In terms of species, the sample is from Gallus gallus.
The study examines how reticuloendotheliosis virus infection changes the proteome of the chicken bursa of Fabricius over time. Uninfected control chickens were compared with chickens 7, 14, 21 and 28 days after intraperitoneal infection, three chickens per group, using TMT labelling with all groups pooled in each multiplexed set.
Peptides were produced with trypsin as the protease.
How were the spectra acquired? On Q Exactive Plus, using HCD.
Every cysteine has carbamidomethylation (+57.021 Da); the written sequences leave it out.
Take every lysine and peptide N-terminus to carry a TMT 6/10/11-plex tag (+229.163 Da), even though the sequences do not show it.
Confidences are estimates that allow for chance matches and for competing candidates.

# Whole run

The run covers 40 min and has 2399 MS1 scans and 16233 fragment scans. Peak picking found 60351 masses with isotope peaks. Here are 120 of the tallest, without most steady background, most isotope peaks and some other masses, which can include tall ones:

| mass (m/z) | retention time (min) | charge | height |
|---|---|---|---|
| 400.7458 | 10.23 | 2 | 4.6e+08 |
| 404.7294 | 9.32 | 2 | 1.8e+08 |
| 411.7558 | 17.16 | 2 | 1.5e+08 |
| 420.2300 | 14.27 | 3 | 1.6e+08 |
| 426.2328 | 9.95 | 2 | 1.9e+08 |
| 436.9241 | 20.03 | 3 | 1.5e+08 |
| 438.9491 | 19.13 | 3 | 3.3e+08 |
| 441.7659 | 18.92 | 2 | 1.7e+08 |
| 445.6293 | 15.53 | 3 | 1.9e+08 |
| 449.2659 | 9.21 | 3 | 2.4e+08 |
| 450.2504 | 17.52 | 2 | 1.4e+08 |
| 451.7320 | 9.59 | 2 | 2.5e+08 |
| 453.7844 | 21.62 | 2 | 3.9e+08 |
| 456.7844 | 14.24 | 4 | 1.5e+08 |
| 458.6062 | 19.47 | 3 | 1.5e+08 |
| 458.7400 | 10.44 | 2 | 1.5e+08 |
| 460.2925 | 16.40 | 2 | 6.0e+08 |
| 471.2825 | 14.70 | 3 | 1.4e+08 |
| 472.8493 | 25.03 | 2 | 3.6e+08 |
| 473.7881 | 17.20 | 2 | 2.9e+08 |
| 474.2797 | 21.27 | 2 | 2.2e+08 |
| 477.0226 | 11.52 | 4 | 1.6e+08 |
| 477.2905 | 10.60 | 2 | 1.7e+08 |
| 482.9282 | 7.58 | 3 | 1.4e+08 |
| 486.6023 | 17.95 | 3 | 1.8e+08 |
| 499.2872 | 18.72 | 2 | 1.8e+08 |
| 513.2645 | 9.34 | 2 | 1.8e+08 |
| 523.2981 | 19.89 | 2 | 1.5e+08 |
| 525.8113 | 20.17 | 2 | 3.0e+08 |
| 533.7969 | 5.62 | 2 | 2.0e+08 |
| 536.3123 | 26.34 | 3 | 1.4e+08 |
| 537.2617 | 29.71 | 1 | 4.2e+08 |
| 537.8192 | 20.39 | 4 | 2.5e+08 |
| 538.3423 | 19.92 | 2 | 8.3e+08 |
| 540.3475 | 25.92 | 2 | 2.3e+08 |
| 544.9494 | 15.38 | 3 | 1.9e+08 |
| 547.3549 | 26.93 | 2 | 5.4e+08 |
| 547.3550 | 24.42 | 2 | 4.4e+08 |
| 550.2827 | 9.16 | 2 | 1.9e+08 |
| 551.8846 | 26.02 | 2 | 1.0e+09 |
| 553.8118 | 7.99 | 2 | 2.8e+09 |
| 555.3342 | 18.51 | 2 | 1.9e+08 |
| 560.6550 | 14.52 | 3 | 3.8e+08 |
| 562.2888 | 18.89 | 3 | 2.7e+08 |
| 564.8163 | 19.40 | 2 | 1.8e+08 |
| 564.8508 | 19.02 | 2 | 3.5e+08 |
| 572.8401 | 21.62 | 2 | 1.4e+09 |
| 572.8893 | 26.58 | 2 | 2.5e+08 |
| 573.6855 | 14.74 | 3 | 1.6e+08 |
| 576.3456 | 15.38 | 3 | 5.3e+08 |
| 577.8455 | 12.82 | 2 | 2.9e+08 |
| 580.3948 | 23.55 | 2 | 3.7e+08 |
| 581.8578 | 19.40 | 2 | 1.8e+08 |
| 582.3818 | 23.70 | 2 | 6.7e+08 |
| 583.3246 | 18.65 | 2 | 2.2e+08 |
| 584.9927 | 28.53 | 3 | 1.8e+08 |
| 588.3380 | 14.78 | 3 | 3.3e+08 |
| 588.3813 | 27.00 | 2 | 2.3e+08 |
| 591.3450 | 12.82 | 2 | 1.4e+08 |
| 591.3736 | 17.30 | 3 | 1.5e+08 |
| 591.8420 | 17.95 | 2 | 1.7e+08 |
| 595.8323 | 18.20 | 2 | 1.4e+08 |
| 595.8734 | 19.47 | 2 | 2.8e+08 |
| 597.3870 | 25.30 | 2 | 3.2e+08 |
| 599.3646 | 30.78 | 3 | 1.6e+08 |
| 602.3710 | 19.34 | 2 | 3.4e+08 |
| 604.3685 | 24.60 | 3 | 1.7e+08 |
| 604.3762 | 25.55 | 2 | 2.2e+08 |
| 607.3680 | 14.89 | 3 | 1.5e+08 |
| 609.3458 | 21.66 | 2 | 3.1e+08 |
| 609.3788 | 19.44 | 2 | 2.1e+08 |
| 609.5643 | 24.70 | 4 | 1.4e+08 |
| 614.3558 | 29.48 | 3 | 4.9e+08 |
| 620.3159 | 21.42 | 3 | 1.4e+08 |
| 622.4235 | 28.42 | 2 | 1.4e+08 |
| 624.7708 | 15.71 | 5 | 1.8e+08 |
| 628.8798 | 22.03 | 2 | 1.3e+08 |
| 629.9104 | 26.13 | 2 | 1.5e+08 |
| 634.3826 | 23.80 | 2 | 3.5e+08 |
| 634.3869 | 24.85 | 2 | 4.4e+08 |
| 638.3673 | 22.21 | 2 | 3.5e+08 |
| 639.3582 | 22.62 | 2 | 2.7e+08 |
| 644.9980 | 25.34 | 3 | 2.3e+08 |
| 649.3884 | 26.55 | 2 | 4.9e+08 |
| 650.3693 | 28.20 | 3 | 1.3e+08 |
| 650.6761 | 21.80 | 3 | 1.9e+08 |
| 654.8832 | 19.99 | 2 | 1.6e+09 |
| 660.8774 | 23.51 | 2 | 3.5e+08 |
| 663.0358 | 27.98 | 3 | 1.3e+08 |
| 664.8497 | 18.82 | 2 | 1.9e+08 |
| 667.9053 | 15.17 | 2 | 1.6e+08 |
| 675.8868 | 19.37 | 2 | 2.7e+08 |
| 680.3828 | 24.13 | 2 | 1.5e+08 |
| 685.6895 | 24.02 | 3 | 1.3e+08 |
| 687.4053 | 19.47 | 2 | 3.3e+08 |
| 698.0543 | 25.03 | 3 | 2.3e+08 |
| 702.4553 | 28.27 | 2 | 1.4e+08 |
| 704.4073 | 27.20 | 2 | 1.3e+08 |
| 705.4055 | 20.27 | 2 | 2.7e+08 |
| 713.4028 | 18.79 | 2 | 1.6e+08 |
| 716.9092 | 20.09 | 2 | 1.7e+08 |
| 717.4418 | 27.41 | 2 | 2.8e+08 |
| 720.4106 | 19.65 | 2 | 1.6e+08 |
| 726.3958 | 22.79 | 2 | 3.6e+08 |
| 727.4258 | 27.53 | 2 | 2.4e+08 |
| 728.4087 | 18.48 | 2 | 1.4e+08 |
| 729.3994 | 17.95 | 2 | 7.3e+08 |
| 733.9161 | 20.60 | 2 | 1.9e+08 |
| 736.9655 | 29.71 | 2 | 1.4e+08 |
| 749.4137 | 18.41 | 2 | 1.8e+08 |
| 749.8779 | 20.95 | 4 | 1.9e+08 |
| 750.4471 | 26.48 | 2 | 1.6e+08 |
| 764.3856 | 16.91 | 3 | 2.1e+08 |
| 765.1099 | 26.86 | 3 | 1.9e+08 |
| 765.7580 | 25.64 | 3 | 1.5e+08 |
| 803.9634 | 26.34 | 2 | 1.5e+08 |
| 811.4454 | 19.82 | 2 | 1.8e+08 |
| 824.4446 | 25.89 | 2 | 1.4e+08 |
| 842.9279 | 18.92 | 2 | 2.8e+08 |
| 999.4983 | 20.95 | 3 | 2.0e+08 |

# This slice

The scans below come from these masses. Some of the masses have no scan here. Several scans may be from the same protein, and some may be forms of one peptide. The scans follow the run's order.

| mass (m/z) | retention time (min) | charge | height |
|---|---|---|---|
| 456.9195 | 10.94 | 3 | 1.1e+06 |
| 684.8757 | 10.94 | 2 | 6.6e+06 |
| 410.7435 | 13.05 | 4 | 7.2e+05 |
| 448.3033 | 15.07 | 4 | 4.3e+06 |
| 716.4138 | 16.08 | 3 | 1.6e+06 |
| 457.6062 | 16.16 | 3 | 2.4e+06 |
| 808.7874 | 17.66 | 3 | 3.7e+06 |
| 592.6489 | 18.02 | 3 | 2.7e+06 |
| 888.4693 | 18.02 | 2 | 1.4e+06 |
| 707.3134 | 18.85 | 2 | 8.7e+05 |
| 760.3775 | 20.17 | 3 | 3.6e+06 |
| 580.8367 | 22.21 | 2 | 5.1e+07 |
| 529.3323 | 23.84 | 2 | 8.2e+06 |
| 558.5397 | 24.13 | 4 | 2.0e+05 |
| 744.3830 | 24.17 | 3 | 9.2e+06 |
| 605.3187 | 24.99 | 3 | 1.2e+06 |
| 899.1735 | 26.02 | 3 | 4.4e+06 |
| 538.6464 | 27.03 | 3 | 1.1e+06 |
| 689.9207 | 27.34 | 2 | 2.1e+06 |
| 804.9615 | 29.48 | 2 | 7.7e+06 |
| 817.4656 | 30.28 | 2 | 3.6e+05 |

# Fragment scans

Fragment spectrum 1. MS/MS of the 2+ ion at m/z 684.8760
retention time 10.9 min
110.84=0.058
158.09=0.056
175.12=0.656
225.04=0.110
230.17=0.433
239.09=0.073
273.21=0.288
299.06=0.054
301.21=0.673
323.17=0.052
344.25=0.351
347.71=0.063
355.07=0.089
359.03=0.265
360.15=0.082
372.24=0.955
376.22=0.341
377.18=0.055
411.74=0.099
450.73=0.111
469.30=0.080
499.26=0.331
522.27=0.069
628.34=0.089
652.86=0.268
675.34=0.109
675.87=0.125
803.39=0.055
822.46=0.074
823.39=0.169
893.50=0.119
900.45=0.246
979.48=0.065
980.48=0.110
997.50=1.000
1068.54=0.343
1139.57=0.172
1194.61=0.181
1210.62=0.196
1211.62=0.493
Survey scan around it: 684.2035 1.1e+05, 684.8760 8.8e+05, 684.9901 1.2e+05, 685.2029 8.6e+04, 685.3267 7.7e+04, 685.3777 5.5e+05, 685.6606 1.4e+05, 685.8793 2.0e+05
Identified fragments: 175.12 is y1; 377.18 is y3; 675.34 is y7; 803.39 is y8; 900.45 is y9; 450.73 is y9++; 997.50 is y10; 499.26 is y10++; 1068.54 is y11; 301.21 is b1; 372.24 is b2; 469.30 is b3; 822.46 is b7; 893.50 is b8; 158.09 is y1-NH3; 360.15 is y3-NH3; 979.48 is y10-H2O; 980.48 is y10-NH3; 273.21 is a1; 344.25 is a2; 675.87 is p-H2O++; 323.17 is int(PPQ); 522.27 is int(PPQGAA); 230.17 is cleaved tag
Peptide: AAPPQGAAVSDR (prob. 0.99)
Source protein: Ribosomal oxygenase 1 (RIOX1, Q5ZMM1)

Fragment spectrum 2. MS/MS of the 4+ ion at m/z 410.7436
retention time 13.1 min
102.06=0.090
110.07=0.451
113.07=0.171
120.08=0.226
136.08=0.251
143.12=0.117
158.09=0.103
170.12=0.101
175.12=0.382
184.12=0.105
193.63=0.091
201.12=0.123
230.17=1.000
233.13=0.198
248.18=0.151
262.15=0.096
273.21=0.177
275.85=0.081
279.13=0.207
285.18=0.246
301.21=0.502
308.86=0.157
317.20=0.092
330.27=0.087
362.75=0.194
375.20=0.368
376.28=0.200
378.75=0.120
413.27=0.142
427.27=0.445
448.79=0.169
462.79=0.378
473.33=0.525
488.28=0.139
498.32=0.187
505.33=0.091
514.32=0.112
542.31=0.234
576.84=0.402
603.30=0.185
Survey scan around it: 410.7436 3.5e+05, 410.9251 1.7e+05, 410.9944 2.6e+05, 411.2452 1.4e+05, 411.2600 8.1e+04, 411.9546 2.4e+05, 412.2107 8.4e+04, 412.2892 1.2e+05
Identified fragments: 175.12 is y1; 375.20 is y3; 488.28 is y4; 603.30 is y5; 184.12 is b1++; 362.75 is b2++; 427.27 is b3++; 285.18 is b3+++; 462.79 is b4++; 308.86 is b4+++; 576.84 is b6++; 158.09 is y1-NH3; 102.06 is imm. E; 110.07 is imm. H; 230.17 is cleaved tag
Peptide: HKEALDIAER (prob. 0.99)
Source protein: Chromosome 8 open reading frame 76 (C2H8orf76, A0A8V0Y7A0)

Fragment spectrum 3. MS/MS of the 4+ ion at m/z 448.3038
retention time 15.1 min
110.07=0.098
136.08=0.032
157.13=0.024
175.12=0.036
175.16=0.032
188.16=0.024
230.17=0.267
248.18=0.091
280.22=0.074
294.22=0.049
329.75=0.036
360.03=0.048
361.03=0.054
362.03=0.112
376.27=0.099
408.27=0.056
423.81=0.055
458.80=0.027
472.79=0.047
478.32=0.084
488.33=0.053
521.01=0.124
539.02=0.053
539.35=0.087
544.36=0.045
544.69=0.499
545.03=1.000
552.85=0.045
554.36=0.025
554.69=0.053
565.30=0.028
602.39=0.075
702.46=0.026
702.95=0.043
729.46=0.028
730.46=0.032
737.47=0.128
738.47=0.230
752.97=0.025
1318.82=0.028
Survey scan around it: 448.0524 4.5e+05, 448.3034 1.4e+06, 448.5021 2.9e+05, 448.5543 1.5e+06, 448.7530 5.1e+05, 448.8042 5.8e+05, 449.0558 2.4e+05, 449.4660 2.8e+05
Identified fragments: 376.27 is y1; 423.81 is y3++; 488.33 is y4++; 552.85 is y5++; 602.39 is y6++; 294.22 is b1++; 408.27 is b3++; 472.79 is b4++; 230.17 is cleaved tag
Peptide: KVEELKK (prob. 0.65); alternatively KVEEKLK (prob. 0.15); alternatively KDLEKLK (prob. 0.05)
Source protein: CAP-Gly domain-containing linker protein 1 (CLIP1, O42184), if the peptide is right

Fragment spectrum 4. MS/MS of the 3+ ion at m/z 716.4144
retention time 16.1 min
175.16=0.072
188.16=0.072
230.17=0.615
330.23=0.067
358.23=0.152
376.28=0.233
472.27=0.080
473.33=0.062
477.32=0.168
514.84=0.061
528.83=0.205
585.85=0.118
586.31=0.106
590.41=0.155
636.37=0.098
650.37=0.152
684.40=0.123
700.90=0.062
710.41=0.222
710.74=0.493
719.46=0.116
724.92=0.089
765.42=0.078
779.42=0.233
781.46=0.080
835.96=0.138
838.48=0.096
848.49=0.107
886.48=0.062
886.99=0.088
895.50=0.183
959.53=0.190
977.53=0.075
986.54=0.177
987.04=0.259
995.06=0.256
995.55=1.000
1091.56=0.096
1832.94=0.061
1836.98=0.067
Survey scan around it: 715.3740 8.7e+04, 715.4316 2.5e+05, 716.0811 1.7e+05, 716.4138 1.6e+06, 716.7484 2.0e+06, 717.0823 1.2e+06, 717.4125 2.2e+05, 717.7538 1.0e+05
Identified fragments: 376.28 is y1; 477.32 is y2; 590.41 is y3; 719.46 is y4; 848.49 is y5; 977.53 is y6; 1091.56 is y7; 724.92 is y8++; 781.46 is y9++; 838.48 is y10++; 895.50 is y11++; 358.23 is b1; 472.27 is b2; 586.31 is b3; 528.83 is b5++; 585.85 is b6++; 650.37 is b7++; 779.42 is b9++; 835.96 is b10++; 886.48 is b11++; 959.53 is y6-H2O; 886.99 is y11-NH3++; 330.23 is a1; 710.41 is p-H2O+++; 710.74 is p-NH3+++; 230.17 is cleaved tag
Peptide: QNNLKNEEELTK (prob. 0.99)
Source protein: CAP-Gly domain-containing linker protein 1 (CLIP1, O42184)

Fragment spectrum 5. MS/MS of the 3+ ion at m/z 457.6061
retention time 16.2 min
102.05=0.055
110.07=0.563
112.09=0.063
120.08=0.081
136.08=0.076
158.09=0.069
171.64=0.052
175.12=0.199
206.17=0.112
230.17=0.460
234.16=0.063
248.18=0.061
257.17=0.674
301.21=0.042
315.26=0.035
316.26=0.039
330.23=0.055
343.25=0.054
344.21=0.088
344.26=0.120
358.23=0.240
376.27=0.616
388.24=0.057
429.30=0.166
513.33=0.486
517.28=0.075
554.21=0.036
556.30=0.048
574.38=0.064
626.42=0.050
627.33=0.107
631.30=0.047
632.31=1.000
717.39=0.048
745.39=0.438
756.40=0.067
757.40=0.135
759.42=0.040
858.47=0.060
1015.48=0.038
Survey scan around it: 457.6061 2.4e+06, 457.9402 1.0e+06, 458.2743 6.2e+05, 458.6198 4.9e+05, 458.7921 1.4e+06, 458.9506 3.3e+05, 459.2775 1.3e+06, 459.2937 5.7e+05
Identified fragments: 376.27 is y1; 513.33 is y2; 257.17 is y2++; 626.42 is y3; 301.21 is b1; 388.24 is b2; 517.28 is b3; 632.31 is b4; 745.39 is b5; 858.47 is b6; 717.39 is a5; 102.05 is imm. E; 110.07 is imm. H; 230.17 is cleaved tag
Peptide: ASEDLIHK (prob. 0.95)
Source protein: RING-type E3 ubiquitin transferase (RNF169, A0A8V0X3U0)

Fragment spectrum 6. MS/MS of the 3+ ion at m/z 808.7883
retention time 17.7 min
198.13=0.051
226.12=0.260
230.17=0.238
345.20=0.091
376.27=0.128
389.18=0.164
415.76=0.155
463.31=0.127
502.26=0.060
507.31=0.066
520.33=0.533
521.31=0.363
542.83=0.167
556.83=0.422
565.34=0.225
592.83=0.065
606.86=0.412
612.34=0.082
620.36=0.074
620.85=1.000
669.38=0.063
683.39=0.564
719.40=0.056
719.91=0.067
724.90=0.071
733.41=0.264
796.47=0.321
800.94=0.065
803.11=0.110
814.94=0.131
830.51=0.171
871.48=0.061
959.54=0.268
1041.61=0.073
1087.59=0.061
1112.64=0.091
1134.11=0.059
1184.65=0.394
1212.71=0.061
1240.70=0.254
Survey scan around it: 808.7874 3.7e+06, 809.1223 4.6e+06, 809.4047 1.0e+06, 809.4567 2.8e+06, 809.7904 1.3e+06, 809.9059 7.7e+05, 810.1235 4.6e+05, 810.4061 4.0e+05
Identified fragments: 376.27 is y1; 463.31 is y2; 520.33 is y3; 683.39 is y4; 796.47 is y5; 959.54 is y6; 1087.59 is y7; 1184.65 is y8; 592.83 is y8++; 345.20 is b1; 830.51 is b3; 415.76 is b3++; 1041.61 is b5; 521.31 is b5++; 1112.64 is b6; 556.83 is b6++; 1240.70 is b7; 620.85 is b7++; 669.38 is b8++; 733.41 is b9++; 814.94 is b10++; 871.48 is b11++; 612.34 is b7-NH3++; 724.90 is b9-NH3++; 1212.71 is a7; 803.11 is p-NH3+++; 226.12 is int(QP); 389.18 is int(PQY); 502.26 is int(PQYL); 230.17 is cleaved tag
Peptide: DKQPNAQPQYLYGSK (prob. 0.99)
Source protein: a variant or close relative of Cytoplasmic FMR1-interacting protein (CYFIP2, F1NE09)

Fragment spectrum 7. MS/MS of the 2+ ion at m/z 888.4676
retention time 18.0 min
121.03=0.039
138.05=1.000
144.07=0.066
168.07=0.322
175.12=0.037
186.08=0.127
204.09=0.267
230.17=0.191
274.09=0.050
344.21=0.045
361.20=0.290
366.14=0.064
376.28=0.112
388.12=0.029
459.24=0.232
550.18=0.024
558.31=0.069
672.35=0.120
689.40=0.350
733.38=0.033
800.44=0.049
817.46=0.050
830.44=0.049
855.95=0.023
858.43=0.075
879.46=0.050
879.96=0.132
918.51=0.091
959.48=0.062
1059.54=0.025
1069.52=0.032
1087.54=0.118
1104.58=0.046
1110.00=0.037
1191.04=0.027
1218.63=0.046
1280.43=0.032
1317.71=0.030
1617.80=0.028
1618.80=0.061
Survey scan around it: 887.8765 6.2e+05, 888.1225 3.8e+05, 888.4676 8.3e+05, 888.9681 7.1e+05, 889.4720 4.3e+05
Identified fragments: 376.28 is y1; 689.40 is y4; 817.46 is y5; 918.51 is y6; 1104.58 is y7; 1218.63 is y8; 1317.71 is y9; 344.21 is b1; 459.24 is b2; 558.31 is b3; 672.35 is b4; 858.43 is b5; 959.48 is b6; 1087.54 is b7; 800.44 is y5-NH3; 1069.52 is b7-H2O; 830.44 is a5; 1059.54 is a7; 879.46 is p-H2O++; 879.96 is p-NH3++; 230.17 is cleaved tag
Peptide: NDVNWTQPSEK (prob. 0.99)
Source protein: Phosphatidylinositol-binding clathrin assembly protein (PICALM, A0A8V0XYH6)

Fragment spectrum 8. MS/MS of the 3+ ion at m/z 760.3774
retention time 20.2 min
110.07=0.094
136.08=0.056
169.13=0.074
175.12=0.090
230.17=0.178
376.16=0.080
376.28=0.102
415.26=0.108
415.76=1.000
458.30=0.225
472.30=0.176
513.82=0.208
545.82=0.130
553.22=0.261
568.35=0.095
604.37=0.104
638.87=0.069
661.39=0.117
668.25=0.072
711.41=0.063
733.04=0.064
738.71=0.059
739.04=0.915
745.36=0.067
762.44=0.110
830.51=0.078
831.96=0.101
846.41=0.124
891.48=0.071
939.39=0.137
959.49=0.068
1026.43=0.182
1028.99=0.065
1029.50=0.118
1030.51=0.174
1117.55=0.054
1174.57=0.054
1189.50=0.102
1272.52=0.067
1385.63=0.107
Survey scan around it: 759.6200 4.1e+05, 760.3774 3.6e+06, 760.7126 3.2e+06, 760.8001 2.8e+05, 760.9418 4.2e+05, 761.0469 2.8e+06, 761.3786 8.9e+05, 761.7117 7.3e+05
Identified fragments: 175.12 is y1; 553.22 is y3; 668.25 is y4; 939.39 is y7; 1026.43 is y8; 1189.50 is y9; 830.51 is b4; 415.76 is b4++; 472.30 is b5++; 545.82 is b6++; 376.16 is y2-NH3; 739.04 is p-CH4SO+++; 136.08 is imm. Y; 230.17 is cleaved tag
Peptide: KGADIM(ox)YSGTIDCW(diox)R (prob. 0.90)
Source protein: a variant or close relative of ADP/ATP translocase (SLC25A5, A0A8V0YK37)

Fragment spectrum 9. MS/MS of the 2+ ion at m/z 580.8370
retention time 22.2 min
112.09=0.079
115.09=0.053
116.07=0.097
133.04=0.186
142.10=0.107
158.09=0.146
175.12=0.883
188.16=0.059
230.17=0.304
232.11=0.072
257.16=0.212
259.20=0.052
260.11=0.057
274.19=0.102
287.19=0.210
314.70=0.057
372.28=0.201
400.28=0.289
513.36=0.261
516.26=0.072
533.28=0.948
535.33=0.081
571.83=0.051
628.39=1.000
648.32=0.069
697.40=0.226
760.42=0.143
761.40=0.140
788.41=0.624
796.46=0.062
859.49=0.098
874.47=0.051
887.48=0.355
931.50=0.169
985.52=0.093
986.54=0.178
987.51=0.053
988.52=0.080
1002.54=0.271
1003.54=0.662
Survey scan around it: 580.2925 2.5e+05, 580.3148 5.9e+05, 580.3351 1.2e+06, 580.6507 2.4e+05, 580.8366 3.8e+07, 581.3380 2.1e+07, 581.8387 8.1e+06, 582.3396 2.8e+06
Identified fragments: 175.12 is y1; 274.19 is y2; 533.28 is y4; 761.40 is y6; 874.47 is y7; 287.19 is b1; 400.28 is b2; 513.36 is b3; 628.39 is b4; 788.41 is b5; 887.48 is b6; 158.09 is y1-NH3; 257.16 is y2-NH3; 516.26 is y4-NH3; 259.20 is a1; 372.28 is a2; 760.42 is a5; 859.49 is a6; 571.83 is p-H2O++; 232.11 is int(CV-CO); 260.11 is int(CV); 112.09 is imm. R-NH3; 133.04 is imm. C(cam); 230.17 is cleaved tag
Peptide: GIIDCVVR (prob. 0.99)
Source protein: ADP/ATP translocase (SLC25A5, A0A8V0YK37)

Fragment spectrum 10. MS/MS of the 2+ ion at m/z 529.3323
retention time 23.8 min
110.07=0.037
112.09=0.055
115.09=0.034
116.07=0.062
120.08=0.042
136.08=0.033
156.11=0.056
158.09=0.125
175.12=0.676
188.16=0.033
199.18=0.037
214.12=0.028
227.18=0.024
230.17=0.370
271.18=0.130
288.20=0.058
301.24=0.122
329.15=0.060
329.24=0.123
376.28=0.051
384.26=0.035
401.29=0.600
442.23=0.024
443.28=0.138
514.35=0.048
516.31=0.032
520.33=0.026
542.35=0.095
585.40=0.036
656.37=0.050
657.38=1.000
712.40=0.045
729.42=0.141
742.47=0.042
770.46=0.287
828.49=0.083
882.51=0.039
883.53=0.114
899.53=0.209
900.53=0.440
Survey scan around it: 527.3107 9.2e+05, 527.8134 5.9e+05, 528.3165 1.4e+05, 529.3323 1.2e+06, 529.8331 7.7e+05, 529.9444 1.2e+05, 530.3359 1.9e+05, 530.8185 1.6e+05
Identified fragments: 175.12 is y1; 288.20 is y2; 401.29 is y3; 516.31 is y4; 729.42 is y6; 329.24 is b1; 443.28 is b2; 542.35 is b3; 657.38 is b4; 770.46 is b5; 158.09 is y1-NH3; 271.18 is y2-NH3; 384.26 is y3-NH3; 712.40 is y6-NH3; 301.24 is a1; 514.35 is a3; 742.47 is a5; 520.33 is p-H2O++; 199.18 is int(IL-CO); 214.12 is int(NV); 227.18 is int(IL); 329.15 is int(NVD); 442.23 is int(NVDI); 112.09 is imm. R-NH3; 230.17 is cleaved tag
Peptide: VNVDILR (prob. 0.99)
Source protein: Desmocollin 1 (DSC1, A0A8V0XCI3)

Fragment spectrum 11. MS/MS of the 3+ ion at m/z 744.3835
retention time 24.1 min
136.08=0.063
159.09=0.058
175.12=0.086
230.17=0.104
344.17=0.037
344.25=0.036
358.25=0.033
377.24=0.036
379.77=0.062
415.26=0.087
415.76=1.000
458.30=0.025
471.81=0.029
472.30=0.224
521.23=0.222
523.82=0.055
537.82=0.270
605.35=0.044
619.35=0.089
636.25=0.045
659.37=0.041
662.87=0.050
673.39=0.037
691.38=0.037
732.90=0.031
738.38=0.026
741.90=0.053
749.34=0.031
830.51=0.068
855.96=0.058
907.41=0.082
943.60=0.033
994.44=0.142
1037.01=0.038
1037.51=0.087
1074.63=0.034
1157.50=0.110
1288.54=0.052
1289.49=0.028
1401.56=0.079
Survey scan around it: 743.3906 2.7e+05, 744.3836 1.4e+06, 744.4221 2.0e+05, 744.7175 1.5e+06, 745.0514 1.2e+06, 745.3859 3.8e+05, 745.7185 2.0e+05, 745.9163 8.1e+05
Compared with scan 8, this peptide measures about 47.98 Da lighter. Shared peaks include that scan's b4, b4++, b5++ and y1.
Identified fragments: 175.12 is y1; 521.23 is y3; 636.25 is y4; 749.34 is y5; 907.41 is y7; 994.44 is y8; 1157.50 is y9; 1288.54 is y10; 358.25 is b3++; 830.51 is b4; 415.76 is b4++; 943.60 is b5; 472.30 is b5++; 1074.63 is b6; 537.82 is b6++; 619.35 is b7++; 662.87 is b8++; 691.38 is b9++; 741.90 is b10++; 855.96 is b12++; 344.17 is y2-NH3; 732.90 is b10-H2O++; 738.38 is p-H2O+++; 136.08 is imm. Y; 159.09 is imm. W; 230.17 is cleaved tag
Peptide: KGADIMYSGTIDCWR (prob. 0.99)
Source protein: a variant or close relative of ADP/ATP translocase (SLC25A5, A0A8V0YK37)

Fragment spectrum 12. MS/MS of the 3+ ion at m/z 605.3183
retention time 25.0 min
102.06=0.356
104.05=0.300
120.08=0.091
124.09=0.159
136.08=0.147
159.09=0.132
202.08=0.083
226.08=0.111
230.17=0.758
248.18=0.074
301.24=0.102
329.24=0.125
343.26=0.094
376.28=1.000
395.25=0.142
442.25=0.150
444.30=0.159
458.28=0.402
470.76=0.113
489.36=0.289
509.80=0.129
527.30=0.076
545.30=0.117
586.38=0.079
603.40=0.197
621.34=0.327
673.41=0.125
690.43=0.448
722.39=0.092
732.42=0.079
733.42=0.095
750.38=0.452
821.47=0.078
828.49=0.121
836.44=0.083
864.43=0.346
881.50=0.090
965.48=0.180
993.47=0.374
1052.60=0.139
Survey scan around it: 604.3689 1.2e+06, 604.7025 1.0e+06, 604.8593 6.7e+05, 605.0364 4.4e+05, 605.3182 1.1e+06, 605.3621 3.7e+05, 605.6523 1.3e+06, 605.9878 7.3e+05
Identified fragments: 376.28 is y1; 489.36 is y2; 603.40 is y3; 690.43 is y4; 821.47 is y5; 343.26 is b1; 458.28 is b2; 621.34 is b3; 750.38 is b4; 864.43 is b5; 993.47 is b6; 586.38 is y3-NH3; 673.41 is y4-NH3; 722.39 is a4; 965.48 is a6; 202.08 is int(SN); 102.06 is imm. E; 104.05 is imm. M; 136.08 is imm. Y; 230.17 is cleaved tag
Peptide: LDYENEMSNLK (prob. 0.99)
Source protein: CAP-Gly domain-containing linker protein 1 (CLIP1, O42184)

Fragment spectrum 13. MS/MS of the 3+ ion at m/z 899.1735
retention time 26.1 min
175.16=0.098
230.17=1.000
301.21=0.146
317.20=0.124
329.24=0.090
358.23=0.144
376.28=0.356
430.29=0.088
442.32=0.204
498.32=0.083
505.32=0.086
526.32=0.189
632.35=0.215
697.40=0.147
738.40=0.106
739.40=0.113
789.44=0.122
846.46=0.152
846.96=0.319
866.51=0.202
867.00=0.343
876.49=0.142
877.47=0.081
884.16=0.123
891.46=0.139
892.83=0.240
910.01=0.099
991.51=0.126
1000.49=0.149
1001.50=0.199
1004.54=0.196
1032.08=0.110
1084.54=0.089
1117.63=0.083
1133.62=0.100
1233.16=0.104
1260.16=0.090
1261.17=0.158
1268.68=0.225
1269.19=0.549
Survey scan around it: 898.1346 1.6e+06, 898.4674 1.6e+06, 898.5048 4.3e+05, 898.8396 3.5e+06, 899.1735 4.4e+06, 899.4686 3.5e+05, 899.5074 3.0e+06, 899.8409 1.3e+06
Identified fragments: 376.28 is y1; 505.32 is y2; 876.49 is y5; 991.51 is y6; 789.44 is y9++; 1032.08 is y14++; 317.20 is b1; 430.29 is b2; 632.35 is b4; 891.46 is b7; 1004.54 is b8; 1117.63 is b9; 910.01 is b13++; 892.83 is p-H2O+++; 230.17 is cleaved tag
Peptide: SISDTSALITQKDEELEK via the M+1 peak (prob. 0.99)
Source protein: CAP-Gly domain-containing linker protein 1 (CLIP1, O42184)

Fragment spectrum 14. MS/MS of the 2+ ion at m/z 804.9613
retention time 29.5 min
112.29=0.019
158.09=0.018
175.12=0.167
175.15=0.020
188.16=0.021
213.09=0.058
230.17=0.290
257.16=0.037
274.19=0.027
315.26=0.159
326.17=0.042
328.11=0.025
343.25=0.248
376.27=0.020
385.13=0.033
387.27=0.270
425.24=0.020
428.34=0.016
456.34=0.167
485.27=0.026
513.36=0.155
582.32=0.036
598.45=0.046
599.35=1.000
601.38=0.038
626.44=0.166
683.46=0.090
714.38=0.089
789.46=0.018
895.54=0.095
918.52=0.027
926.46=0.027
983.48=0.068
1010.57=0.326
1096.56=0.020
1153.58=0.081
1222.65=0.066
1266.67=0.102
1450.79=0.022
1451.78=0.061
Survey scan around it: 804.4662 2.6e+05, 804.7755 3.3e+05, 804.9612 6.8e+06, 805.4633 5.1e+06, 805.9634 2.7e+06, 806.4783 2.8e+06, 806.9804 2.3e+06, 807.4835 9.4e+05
Identified fragments: 175.12 is y1; 274.19 is y2; 387.27 is y3; 599.35 is y5; 714.38 is y6; 926.46 is y8; 983.48 is y9; 1096.56 is y10; 1153.58 is y11; 1266.67 is y12; 343.25 is b1; 456.34 is b2; 513.36 is b3; 626.44 is b4; 683.46 is b5; 895.54 is b7; 1010.57 is b8; 1222.65 is b10; 158.09 is y1-NH3; 257.16 is y2-NH3; 485.27 is y4-NH3; 582.32 is y5-NH3; 315.26 is a1; 428.34 is a2; 598.45 is a4; 213.09 is int(PD); 326.17 is int(PDI); 328.11 is int(PDD); 385.13 is int(GPDD); 425.24 is int(PDIV); 230.17 is cleaved tag
Peptide: ILGLGPDDPDIVR (prob. 0.99)
Source protein: Terpene cyclase/mutase family member (LSS, A0A8V0YMK4)

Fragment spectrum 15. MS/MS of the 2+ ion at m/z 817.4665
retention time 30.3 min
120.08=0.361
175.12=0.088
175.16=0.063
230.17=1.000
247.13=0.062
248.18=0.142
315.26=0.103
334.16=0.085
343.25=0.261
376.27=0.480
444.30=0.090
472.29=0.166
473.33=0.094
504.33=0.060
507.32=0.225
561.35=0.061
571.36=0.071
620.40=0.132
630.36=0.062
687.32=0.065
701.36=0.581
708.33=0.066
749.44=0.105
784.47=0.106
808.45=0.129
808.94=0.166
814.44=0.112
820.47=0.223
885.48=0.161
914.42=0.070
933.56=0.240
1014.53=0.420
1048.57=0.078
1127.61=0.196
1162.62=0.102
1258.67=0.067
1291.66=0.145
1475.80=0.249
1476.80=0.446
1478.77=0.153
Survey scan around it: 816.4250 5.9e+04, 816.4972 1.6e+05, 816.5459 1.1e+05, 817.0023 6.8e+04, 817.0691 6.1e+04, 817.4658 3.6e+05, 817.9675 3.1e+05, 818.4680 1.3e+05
Identified fragments: 376.27 is y1; 507.32 is y2; 620.40 is y3; 749.44 is y4; 820.47 is y5; 933.56 is y6; 1048.57 is y7; 1162.62 is y8; 1291.66 is y9; 343.25 is b1; 472.29 is b2; 701.36 is b4; 814.44 is b5; 885.48 is b6; 1014.53 is b7; 1127.61 is b8; 1258.67 is b9; 315.26 is a1; 444.30 is a2; 808.45 is p-H2O++; 808.94 is p-NH3++; 230.17 is cleaved tag
Peptide: LENDIAEIMK (prob. 0.99)
Source protein: CAP-Gly domain-containing linker protein 1 (CLIP1, O42184)

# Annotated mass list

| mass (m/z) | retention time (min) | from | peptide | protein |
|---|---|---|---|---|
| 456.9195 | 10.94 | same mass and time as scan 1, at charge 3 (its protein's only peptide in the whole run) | AAPPQGAAVSDR | RIOX1 (rests on one peptide) |
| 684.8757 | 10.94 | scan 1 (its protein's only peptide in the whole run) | AAPPQGAAVSDR | RIOX1 (rests on one peptide) |
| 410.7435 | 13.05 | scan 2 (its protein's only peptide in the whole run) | HKEALDIAER | C2H8orf76 (rests on one peptide) |
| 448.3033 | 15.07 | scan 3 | KVEELKK (uncertain) | CLIP1, if the peptide is right |
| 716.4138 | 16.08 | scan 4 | QNNLKNEEELTK | CLIP1 |
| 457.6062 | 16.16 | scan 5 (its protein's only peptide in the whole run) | ASEDLIHK | RNF169 (rests on one peptide) |
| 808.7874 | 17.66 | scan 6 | DKQPNAQPQYLYGSK | a variant or close relative of CYFIP2 |
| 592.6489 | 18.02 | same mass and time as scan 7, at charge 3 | NDVNWTQPSEK | PICALM |
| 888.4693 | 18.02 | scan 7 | NDVNWTQPSEK | PICALM |
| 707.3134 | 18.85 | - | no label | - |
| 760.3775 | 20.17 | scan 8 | KGADIM(ox)YSGTIDCW(diox)R | a variant or close relative of SLC25A5 |
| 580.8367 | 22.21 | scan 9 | GIIDCVVR | SLC25A5 |
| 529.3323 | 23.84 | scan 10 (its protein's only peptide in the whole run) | VNVDILR | DSC1 (rests on one peptide) |
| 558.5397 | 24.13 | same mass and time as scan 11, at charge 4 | KGADIMYSGTIDCWR | a variant or close relative of SLC25A5 |
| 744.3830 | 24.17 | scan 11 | KGADIMYSGTIDCWR | a variant or close relative of SLC25A5 |
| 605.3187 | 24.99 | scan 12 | LDYENEMSNLK | CLIP1 |
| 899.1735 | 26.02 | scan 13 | SISDTSALITQKDEELEK via the M+1 peak | CLIP1 |
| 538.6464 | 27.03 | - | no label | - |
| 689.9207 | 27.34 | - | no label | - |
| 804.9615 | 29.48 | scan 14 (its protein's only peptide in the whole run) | ILGLGPDDPDIVR | LSS (rests on one peptide) |
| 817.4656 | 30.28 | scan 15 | LENDIAEIMK | CLIP1 |

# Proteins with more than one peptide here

- Scans 4, 12, 13 and 15: 4 peptides of CAP-Gly domain-containing linker protein 1 (CLIP1, O42184). These scans cover residues 658-668, 910-919, 1119-1130 and 1225-1242 of its 1433 residues. Scan 3 may belong here too.
- Scans 8, 9 and 11: 2 peptides of ADP/ATP translocase (SLC25A5, A0A8V0YK37) or of its close relatives.